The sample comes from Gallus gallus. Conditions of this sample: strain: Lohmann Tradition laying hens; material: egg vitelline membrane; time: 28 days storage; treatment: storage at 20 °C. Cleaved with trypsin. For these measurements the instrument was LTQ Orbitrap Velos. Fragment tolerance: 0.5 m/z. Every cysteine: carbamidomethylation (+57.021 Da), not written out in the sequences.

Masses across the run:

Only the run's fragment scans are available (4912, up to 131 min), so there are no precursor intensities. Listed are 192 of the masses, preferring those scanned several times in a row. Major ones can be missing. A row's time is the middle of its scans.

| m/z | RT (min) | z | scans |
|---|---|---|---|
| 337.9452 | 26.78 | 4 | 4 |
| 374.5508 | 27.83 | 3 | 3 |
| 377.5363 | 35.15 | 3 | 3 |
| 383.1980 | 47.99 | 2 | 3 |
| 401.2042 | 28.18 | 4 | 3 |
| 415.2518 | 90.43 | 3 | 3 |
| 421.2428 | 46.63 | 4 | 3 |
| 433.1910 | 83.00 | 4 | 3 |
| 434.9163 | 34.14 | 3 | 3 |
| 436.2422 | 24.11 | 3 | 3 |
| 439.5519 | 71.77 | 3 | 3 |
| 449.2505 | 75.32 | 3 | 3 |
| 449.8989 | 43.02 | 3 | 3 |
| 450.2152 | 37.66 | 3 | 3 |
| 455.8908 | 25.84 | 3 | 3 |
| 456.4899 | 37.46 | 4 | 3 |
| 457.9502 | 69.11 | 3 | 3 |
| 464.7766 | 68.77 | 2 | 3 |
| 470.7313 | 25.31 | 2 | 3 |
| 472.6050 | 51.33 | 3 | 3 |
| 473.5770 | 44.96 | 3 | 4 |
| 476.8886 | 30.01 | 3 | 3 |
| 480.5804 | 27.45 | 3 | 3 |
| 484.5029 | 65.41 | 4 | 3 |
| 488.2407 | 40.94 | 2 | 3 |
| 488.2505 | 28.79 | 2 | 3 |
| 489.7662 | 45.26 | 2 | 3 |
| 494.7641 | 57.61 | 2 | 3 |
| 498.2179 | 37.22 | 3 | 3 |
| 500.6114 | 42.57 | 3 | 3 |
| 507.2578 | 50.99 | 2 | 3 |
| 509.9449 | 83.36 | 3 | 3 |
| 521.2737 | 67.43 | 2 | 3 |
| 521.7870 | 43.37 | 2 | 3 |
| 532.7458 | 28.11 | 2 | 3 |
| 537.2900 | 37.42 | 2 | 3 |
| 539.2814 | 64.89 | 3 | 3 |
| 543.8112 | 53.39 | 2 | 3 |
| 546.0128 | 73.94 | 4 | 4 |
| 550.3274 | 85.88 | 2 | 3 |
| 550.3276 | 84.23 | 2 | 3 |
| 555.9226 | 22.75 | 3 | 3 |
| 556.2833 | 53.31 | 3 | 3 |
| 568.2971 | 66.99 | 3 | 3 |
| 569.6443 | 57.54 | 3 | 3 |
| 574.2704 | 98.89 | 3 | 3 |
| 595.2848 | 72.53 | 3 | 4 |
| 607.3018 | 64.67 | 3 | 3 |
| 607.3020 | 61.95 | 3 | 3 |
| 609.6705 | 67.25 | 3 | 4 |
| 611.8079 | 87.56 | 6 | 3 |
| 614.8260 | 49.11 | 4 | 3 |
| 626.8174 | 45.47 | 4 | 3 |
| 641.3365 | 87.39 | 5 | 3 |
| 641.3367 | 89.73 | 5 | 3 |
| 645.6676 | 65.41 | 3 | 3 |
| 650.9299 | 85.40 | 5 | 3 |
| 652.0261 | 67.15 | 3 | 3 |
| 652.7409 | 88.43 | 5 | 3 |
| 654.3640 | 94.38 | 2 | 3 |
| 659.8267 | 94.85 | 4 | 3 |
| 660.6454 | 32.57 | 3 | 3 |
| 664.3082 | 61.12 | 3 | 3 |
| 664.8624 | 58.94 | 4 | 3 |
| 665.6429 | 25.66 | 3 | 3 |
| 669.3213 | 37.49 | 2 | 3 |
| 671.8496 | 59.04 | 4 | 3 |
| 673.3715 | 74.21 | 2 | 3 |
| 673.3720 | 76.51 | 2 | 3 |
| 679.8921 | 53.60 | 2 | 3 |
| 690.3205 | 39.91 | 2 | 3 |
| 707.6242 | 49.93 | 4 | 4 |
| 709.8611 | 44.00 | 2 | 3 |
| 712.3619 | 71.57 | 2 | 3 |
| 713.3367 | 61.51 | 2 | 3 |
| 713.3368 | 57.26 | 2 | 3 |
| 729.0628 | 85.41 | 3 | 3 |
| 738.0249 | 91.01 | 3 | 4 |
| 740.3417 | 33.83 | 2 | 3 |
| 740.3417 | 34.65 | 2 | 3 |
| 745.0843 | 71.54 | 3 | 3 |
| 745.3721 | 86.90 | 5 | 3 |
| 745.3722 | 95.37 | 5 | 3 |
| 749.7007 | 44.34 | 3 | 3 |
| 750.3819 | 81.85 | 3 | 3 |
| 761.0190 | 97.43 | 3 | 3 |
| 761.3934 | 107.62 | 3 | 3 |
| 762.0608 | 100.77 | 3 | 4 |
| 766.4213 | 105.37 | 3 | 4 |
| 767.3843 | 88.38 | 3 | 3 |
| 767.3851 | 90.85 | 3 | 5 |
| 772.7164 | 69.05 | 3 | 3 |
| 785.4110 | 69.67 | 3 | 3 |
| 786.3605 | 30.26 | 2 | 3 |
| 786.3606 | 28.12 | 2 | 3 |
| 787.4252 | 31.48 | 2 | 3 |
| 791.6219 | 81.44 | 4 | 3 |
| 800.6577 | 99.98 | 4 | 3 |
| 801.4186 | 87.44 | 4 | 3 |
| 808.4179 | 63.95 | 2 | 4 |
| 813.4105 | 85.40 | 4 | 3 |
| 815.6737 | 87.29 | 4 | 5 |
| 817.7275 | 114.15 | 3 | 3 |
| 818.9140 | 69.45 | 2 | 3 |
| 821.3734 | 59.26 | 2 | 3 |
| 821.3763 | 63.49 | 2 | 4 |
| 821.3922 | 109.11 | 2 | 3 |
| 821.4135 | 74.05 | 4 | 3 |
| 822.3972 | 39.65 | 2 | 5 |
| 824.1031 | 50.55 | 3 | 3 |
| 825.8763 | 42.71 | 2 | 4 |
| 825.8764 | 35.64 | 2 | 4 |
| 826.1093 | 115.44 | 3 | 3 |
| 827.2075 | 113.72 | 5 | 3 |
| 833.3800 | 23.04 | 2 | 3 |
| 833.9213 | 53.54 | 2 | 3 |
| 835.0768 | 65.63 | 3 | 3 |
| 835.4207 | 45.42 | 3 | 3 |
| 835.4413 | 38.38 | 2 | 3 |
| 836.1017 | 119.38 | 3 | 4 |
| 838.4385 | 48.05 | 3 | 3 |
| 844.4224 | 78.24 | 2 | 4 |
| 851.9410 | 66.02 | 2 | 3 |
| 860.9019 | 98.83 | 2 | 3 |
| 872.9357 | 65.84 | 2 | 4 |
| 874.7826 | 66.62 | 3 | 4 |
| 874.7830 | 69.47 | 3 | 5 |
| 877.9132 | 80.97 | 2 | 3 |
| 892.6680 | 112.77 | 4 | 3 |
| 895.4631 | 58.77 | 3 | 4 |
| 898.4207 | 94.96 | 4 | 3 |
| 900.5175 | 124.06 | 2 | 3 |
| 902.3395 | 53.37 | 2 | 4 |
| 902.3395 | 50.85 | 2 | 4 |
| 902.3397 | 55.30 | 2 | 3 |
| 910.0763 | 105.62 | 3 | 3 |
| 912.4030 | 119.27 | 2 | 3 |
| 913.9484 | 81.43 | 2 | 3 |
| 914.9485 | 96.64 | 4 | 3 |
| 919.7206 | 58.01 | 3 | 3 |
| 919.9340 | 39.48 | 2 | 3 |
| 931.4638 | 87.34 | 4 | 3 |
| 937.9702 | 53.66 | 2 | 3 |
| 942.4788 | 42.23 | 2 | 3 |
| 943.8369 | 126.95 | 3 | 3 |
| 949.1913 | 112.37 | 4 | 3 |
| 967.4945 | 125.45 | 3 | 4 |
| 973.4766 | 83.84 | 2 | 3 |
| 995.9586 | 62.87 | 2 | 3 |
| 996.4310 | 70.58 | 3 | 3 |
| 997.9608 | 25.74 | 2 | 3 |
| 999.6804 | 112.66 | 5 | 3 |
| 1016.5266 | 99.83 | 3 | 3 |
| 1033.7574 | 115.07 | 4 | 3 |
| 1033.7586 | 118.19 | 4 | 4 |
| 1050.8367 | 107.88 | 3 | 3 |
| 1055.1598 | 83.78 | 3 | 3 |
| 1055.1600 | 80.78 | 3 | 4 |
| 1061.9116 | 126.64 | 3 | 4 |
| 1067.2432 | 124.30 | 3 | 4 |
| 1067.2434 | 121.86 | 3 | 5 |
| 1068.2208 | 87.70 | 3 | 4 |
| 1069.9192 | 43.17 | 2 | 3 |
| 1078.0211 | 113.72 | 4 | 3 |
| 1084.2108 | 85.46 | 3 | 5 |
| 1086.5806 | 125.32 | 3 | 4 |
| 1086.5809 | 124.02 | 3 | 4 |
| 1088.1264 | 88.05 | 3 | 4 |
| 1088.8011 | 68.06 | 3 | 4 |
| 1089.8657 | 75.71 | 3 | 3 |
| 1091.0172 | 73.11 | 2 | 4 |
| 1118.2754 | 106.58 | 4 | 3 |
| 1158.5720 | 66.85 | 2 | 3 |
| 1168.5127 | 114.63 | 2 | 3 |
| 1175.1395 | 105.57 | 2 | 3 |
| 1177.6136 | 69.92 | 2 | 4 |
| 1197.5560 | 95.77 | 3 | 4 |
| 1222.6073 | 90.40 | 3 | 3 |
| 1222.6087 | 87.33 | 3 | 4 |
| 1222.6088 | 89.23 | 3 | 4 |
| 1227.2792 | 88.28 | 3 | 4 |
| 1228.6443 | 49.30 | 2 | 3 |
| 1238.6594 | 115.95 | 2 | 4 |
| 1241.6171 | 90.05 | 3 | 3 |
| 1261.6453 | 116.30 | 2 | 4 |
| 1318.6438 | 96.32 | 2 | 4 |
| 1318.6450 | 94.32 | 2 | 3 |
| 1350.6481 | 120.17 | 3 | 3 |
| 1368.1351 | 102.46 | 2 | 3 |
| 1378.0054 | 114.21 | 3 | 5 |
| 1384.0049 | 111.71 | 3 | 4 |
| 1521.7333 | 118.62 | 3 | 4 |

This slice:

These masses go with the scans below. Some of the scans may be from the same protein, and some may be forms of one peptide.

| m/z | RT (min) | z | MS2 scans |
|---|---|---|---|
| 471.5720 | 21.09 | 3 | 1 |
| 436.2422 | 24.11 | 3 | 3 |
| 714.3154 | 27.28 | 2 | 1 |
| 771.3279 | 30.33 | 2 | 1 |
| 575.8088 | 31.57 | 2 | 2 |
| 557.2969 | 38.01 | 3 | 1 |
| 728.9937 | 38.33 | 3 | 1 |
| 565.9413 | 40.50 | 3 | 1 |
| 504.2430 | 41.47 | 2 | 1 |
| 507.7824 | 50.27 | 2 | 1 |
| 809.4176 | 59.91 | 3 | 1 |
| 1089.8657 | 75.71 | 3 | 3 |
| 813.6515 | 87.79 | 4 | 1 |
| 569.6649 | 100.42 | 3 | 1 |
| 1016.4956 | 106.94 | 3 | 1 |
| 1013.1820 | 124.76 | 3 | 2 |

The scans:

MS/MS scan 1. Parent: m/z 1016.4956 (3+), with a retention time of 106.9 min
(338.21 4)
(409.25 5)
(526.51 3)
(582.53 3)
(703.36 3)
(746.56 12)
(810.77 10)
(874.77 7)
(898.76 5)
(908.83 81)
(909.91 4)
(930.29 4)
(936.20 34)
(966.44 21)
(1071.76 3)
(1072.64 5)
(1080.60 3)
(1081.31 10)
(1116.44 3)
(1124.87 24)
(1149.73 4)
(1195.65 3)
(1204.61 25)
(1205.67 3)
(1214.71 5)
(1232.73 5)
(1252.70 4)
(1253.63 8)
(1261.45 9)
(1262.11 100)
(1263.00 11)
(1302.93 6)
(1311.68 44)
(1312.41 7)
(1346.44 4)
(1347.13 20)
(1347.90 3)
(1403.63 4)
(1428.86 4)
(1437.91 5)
Explained peaks: y9^2 582.53; y12^2 +SQL 746.56; y13^2 +Q 810.77; y15^2 +PV 908.83; y16^2 +D 966.44; y18^2 +QT 1080.60; y21^2 +DCS 1261.45; y23^2 +AV 1347.13; y24^3 +L 936.20; b5 526.51; b11 1232.73; b20^2 1149.73; y18-18^2 1071.76; y21-18^2 1252.70; b3-18 338.21; b4-18 409.25
Sequence: EILAVDCSQTDPVQSQLREQFEDALR [90%]

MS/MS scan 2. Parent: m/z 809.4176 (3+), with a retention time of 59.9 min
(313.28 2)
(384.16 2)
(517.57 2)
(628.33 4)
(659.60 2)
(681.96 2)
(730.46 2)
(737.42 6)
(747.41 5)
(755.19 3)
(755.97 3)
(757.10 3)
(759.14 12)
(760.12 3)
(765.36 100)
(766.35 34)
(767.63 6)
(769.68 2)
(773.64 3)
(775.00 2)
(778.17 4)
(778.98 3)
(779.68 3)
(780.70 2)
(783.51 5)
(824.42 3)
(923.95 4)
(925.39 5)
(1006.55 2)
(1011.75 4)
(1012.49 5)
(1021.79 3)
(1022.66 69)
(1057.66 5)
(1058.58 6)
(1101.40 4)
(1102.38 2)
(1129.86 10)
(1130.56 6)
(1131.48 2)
Explained peaks: y11^2 628.33; y13^2 +YD 767.63; y16^2 +TVI 923.95; y19^2 +APV 1057.66; y21^2 +GS 1129.86; b4 313.28; b5 +A 384.16; y13-17^2 759.14
Sequence: APGSAPVTVIYDNTNRPSNIPSR [90%]

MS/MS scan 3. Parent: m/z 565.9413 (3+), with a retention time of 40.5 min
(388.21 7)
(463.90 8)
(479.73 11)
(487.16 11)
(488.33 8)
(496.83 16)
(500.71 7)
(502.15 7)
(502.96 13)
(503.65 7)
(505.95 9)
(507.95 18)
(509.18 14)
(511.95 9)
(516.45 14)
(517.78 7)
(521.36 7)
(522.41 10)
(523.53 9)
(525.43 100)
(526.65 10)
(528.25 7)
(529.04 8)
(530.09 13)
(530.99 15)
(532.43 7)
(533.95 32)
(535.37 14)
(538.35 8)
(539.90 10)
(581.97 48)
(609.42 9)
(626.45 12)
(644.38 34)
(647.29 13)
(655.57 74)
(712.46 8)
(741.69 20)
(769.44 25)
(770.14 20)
Explained peaks: y4 532.43; y8^2 496.83; y9^2 +G 525.43; y10^2 +L 581.97; y11^2 +F 655.57; y13^2 +DL 769.44; b6 647.29; b12^2 626.45; b10^2 or b5 533.95
Sequence: ASDLFLGSM(+15.99)EPSRNR [30%] or ASDLFLGSMEP(+15.99)SRNR [10%]

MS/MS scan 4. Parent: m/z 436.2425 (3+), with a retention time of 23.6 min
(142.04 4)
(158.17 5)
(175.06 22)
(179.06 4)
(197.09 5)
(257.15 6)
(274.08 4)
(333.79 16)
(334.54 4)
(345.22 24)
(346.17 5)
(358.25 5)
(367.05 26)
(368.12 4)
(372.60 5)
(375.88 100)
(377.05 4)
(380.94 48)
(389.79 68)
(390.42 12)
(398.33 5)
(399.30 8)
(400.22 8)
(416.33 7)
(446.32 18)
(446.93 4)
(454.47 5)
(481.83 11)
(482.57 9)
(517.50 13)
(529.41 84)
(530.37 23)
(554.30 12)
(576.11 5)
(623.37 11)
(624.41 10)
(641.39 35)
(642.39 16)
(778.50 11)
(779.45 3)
Explained peaks: y1 +R 175.06; y2 +V 274.08; y3 +A 345.22; y4 +A 416.33; y5 +L 529.41; y6^2 +H 333.79; y9^2 +PGS 454.47; y11^2 +WG 576.11; b5 554.30; b6 +S 641.39; b7 +H 778.50; b7^2 389.79; b8^2 +L 446.32; b9^2 +A 481.83; b10^2 +A 517.50; y1-17 158.17; y2-17 257.15; y4-18 398.33; y4-17 399.30; b6-18 623.37; b7-18^2 380.94; y5 isotope 530.37; b6 isotope 642.39; b7 isotope 779.45
Sequence: RWGPGSHLAAVR [99%]

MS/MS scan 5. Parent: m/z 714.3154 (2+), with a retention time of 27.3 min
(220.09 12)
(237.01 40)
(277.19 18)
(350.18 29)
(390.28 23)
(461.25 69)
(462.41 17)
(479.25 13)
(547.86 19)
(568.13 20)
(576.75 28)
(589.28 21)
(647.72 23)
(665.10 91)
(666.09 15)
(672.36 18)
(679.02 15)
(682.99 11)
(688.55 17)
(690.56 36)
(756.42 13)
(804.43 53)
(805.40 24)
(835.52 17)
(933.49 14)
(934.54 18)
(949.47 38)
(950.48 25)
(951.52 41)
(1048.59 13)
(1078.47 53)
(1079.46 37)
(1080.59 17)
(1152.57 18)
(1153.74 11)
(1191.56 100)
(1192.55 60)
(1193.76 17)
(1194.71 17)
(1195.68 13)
Explained peaks: y5 672.36; y6 +Y 835.52; y7 +N 949.47; y8 +E 1078.47; y9 +I 1191.56; y10^2 +H 665.10; b2 +VH 237.01; b3 +I 350.18; b4 +E 479.25; b6 +NY 756.42; b9 +YCD 1194.71; b4-18 461.25; b4-18 isotope 462.41; y7 isotope 950.48; y9 isotope 1192.55; b9 isotope 1195.68
Sequence: VHIENYYCDSK [99%]

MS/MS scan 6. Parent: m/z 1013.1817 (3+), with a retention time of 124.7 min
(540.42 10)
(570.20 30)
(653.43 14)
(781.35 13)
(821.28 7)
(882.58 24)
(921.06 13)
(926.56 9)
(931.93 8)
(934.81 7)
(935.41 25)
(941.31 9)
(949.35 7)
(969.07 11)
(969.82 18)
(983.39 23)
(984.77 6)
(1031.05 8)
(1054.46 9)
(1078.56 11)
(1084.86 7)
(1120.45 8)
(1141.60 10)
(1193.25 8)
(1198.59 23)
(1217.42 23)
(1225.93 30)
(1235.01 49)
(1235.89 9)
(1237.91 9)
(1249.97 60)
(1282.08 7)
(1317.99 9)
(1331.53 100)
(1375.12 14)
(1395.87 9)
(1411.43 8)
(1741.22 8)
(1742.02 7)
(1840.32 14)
Explained peaks: y4 540.42; y5 +L 653.43; y6 +Q 781.35; y7 +T 882.58; y8 +T 983.39; y9 +A 1054.46; y10 +S 1141.60; y11 +G 1198.59; y23^2 1235.01; b6 570.20; b16^2 821.28; b17 +V 1741.22; b19^2 +VG 949.35; b24^2 1193.25; b25^2 +L 1249.97; b26^2 +Y 1331.53; b27^2 +S 1375.12; y23-18^2 1225.93; y24-18^2 1282.08; y25-18^2 1317.99; b11 or b22^2 1078.56
Sequence: GCPAALPLANIYETLGVVGSATTQLYSDR [90%]

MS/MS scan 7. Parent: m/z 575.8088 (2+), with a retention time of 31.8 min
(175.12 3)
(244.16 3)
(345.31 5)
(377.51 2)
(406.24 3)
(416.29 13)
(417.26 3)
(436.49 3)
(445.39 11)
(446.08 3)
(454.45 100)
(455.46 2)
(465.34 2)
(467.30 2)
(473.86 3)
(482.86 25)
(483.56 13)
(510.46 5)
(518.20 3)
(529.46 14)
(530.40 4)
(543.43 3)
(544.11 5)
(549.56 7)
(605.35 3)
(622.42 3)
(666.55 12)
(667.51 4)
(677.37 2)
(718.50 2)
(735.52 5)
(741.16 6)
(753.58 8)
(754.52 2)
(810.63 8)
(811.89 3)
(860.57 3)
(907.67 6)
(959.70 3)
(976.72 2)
Relative to scan 4, this peptide measures about 156.10 Da lighter. The peaks in common include that scan's y1, y3, y4, y5 and y9^2. Shifted by that mass: scan 4's b7 to 622.42 (b6 here).
Explained peaks: y1 +R 175.12; y3 +AV 345.31; y4 +A 416.29; y5 +L 529.46; y6 +H 666.55; y7 +S 753.58; y7^2 377.51; y8 +G 810.63; y9 +P 907.67; y9^2 454.45; y10^2 +G 482.86; b2 +WG 244.16; b6 622.42; b10 976.72; y9-18^2 445.39; b5-18 467.30; y4 isotope 417.26; y5 isotope 530.40; y6 isotope 667.51; y7 isotope 754.52
Sequence: WGPGSHLAAVR [99%]

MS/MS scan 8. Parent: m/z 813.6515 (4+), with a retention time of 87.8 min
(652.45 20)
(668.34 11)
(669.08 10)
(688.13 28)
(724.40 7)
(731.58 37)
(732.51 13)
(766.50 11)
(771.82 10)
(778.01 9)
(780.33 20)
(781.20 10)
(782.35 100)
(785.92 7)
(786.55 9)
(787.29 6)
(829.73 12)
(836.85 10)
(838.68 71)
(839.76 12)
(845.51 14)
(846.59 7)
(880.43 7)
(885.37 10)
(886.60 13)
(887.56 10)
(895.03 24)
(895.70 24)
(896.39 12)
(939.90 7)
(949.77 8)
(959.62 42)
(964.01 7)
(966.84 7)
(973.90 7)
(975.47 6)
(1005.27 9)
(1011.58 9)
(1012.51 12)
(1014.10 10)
Explained peaks: y11^2 652.45; y13^2 +SA 731.58; y15^2 +LT 838.68; y16^2 +L 895.03; b7 782.35; b13^2 668.34; b16^2 +QLL 845.51
Sequence: ADLHVDMGPDGNLQLLTSACRPTVQAQSTR [90%]

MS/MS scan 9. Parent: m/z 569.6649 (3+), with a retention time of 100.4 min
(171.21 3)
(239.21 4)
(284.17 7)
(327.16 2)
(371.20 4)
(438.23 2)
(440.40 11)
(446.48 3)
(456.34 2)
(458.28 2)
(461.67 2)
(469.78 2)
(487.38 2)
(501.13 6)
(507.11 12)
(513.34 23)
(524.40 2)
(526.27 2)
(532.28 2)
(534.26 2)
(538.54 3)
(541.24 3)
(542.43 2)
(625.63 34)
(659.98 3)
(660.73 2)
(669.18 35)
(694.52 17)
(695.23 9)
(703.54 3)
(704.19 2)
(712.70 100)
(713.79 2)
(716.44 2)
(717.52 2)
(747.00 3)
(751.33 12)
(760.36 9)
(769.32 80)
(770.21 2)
Explained peaks: y8^2 469.78; y9^2 +I 526.27; y11^2 +PT 625.63; y12^2 +S 669.18; y13^2 +S 712.70; y14^3 +L 513.34; b2 +GL 171.21; b3 +L 284.17; b4 +S 371.20; b5 +S 458.28; y12-18^2 659.98; y14-18^3 507.11; b8-18 751.33; y12-18^3 or b5-18 440.40; y14-17^2 or y14-18^2 760.36; y14^2 or b8 769.32
Sequence: GLLSSPTIITGLHLER [90%]

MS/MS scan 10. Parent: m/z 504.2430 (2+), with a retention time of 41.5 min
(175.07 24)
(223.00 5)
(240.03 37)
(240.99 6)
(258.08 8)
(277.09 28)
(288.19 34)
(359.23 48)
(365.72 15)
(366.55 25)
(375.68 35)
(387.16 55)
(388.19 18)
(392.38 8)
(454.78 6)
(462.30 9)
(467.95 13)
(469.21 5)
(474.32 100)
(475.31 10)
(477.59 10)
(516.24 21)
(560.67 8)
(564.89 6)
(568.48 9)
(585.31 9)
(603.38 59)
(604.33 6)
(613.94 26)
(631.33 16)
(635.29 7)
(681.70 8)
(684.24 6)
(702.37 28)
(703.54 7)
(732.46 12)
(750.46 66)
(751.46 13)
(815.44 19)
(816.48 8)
Explained peaks: y1 +R 175.07; y2 +L 288.19; y3 +A 359.23; y4 +D 474.32; y5 +E 603.38; y6 +F 750.46; y6^2 375.68; b2 +EQ 258.08; y5-18 585.31; y6-18 732.46; b2-18 240.03; b3-18 387.16; b4-18 516.24; b5-18 631.33; b6-18 702.37; b7-18 815.44; y4 isotope 475.31; y5 isotope 604.33; b6-18 isotope 703.54; y6 isotope 751.46
Sequence: EQFEDALR [99%]

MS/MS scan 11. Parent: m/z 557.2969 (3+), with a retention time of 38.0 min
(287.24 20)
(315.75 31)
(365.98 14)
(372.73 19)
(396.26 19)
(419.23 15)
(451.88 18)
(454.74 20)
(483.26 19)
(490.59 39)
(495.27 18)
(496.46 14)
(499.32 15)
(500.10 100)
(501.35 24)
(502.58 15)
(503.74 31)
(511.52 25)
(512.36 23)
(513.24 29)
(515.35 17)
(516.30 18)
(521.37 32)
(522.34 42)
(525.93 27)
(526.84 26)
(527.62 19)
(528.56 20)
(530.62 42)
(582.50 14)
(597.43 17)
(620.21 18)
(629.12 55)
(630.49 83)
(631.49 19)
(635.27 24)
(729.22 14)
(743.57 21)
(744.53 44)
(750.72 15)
Explained peaks: y6 630.49; y6^2 315.75; y7 +N 744.53; y9^2 +SA 451.88; y13^2 629.12; y15^2 +TQ 743.57; b5 511.52; b6 +A 582.50; y5-18 515.35; b4-18 396.26; y6 isotope 631.49
Sequence: ALTQPASVSANPGETVK [99%]

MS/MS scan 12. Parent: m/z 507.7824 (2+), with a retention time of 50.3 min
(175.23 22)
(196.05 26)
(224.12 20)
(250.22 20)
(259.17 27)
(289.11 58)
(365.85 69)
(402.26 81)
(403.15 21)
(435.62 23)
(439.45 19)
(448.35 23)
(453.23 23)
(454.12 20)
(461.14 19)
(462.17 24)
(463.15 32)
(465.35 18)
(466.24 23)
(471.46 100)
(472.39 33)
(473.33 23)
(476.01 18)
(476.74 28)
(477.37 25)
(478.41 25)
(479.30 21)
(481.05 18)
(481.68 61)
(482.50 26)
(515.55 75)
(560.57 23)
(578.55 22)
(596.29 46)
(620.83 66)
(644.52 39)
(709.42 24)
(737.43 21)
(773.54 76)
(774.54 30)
Explained peaks: y1 +R 175.23; y2 +N 289.11; y3 +L 402.26; y4 +L 515.55; y5 +E 644.52; y6 +E 773.54; b2-18 224.12; b6-17 709.42; y3 isotope 403.15; y6 isotope 774.54
Sequence: QLEELLNR [99%]

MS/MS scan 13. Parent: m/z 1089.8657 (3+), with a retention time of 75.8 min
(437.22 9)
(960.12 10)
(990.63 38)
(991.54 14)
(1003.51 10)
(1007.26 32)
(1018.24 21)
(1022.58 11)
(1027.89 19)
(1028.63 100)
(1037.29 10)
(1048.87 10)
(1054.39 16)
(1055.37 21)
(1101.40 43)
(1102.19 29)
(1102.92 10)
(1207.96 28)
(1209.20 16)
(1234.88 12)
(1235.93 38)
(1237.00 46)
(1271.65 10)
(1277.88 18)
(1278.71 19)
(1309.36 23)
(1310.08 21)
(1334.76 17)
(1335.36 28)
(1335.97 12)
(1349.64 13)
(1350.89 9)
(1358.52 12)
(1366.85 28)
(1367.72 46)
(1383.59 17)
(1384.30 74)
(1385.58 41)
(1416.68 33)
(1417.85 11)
Explained peaks: y20^2 1101.40; y23^2 +GPD 1235.93; y24^2 +M(+15.99) 1309.36; y25^2 +D 1366.85; y26^2 +V 1416.68; y27^3 +H 990.63; y28^3 +L 1027.89; b4 437.22
Sequence: ADLHVDM(+15.99)GPDGNLQLLTSACRPTVQAQSTR [35%]

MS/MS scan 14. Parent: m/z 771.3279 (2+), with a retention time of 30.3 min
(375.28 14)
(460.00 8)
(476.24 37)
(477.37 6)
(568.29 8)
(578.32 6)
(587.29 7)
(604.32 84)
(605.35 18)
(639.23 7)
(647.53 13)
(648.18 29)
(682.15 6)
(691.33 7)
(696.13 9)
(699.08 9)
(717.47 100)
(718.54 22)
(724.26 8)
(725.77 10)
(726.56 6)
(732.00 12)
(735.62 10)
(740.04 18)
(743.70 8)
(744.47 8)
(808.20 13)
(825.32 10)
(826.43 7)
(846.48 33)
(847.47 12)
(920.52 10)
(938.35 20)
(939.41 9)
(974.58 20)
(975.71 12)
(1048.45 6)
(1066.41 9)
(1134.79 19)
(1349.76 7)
Explained peaks: y3 +SIR 375.28; y4 +T 476.24; y5 +Q 604.32; y6 +I 717.47; y7 +E 846.48; y8 +Q 974.58; y10^2 +CC 648.18; y11^2 +S 691.33; b5 696.13; b6 +E 825.32; b7 +I 938.35; b8 +Q 1066.41; y5-17 587.29; b6-17 808.20; b8-18 1048.45; b11-18 1349.76; y4 isotope 477.37; y5 isotope 605.35; y6 isotope 718.54; y7 isotope 847.47; b7 isotope 939.41; y8 isotope 975.71
Sequence: CSCCQEIQTSIR [99%]

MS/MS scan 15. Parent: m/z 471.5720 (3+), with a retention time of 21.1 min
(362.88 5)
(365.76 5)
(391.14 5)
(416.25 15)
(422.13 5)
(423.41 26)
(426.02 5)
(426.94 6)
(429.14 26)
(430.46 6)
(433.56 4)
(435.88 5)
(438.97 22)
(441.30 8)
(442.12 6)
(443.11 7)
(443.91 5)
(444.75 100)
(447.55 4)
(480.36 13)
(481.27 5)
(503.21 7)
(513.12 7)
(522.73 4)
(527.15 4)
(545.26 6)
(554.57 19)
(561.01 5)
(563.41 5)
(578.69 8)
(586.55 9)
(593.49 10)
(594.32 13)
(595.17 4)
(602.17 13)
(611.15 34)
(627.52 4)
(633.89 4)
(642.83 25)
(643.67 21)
Explained peaks: none
Sequence: none found

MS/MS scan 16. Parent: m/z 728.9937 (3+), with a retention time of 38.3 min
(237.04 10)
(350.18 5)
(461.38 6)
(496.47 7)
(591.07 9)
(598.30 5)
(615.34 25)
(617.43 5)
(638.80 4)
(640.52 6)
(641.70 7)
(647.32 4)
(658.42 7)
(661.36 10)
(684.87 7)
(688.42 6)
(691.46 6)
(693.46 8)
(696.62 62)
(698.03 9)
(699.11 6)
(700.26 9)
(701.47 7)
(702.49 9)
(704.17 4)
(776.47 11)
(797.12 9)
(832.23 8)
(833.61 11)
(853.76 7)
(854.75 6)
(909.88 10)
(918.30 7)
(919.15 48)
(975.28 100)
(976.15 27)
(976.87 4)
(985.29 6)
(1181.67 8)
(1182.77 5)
Explained peaks: y6 661.36; y7 +D 776.47; y9^2 +SK 496.47; y13^2 797.12; y14^2 +N 853.76; y15^2 +E 918.30; y16^2 +I 975.28; b2 +VH 237.04; b3 +I 350.18; b7 919.15
Sequence: VHIENYYCDSKDGLSCPK [99%]

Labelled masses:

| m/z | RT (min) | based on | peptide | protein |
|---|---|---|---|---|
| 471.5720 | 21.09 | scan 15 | unassigned | - |
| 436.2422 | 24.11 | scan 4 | RWGPGSHLAAVR | Ovocleidin-17 (Q9PRS8) |
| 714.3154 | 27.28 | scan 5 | VHIENYYCDSK | Mucin-5AC (A0A8V1A049) |
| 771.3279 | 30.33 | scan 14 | CSCCQEIQTSIR | Mucin-5AC (A0A8V1A049) |
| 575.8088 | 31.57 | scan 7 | WGPGSHLAAVR | Ovocleidin-17 (Q9PRS8) |
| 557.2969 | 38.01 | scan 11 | ALTQPASVSANPGETVK | Ig-like domain-containing protein (A0A8V0ZZJ1) |
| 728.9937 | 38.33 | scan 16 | VHIENYYCDSKDGLSCPK | Mucin-5AC (A0A8V1A049) |
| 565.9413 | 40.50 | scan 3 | ASDLFLGSM(+15.99)EPSRNR (only a guess) | OvoglobulinG2 type AA (I0J172), if the peptide is right |
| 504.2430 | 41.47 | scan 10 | EQFEDALR | CLU |
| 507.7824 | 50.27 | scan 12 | QLEELLNR | CLU |
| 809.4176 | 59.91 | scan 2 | APGSAPVTVIYDNTNRPSNIPSR | Ig-like domain-containing protein (A0A8V0ZZJ1) |
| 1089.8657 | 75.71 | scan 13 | ADLHVDM(+15.99)GPDGNLQLLTSACRPTVQAQSTR (only a guess) | OvoglobulinG2 type AA (I0J172), if the peptide is right |
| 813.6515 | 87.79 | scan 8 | ADLHVDMGPDGNLQLLTSACRPTVQAQSTR | OvoglobulinG2 type AA (I0J172) |
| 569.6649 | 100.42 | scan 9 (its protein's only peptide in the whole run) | GLLSSPTIITGLHLER | BPIFB3 (rests on one peptide) |
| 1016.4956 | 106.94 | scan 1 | EILAVDCSQTDPVQSQLREQFEDALR | CLU |
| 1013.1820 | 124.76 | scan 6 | GCPAALPLANIYETLGVVGSATTQLYSDR | TGFBI |

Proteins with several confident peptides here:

- Scans 1, 10 and 12: 3 peptides of Clusterin (CLU, A0A8V0Y0J2). These scans cover residues 190-197 and 360-385 of its 503 residues.
- Scans 2 and 11: 2 peptides of Ig-like domain-containing protein (A0A8V0ZZJ1). These scans cover residues 25-41 and 63-85 of its 123 residues.
- Scans 4 and 7: 2 peptides of Ovocleidin-17 (Q9PRS8). These scans cover residues 35-46 of its 142 residues.
- Scans 5, 14 and 16: 3 peptides of Mucin-5AC (A0A8V1A049). These scans cover residues 244-261 and 830-841 of its 885 residues.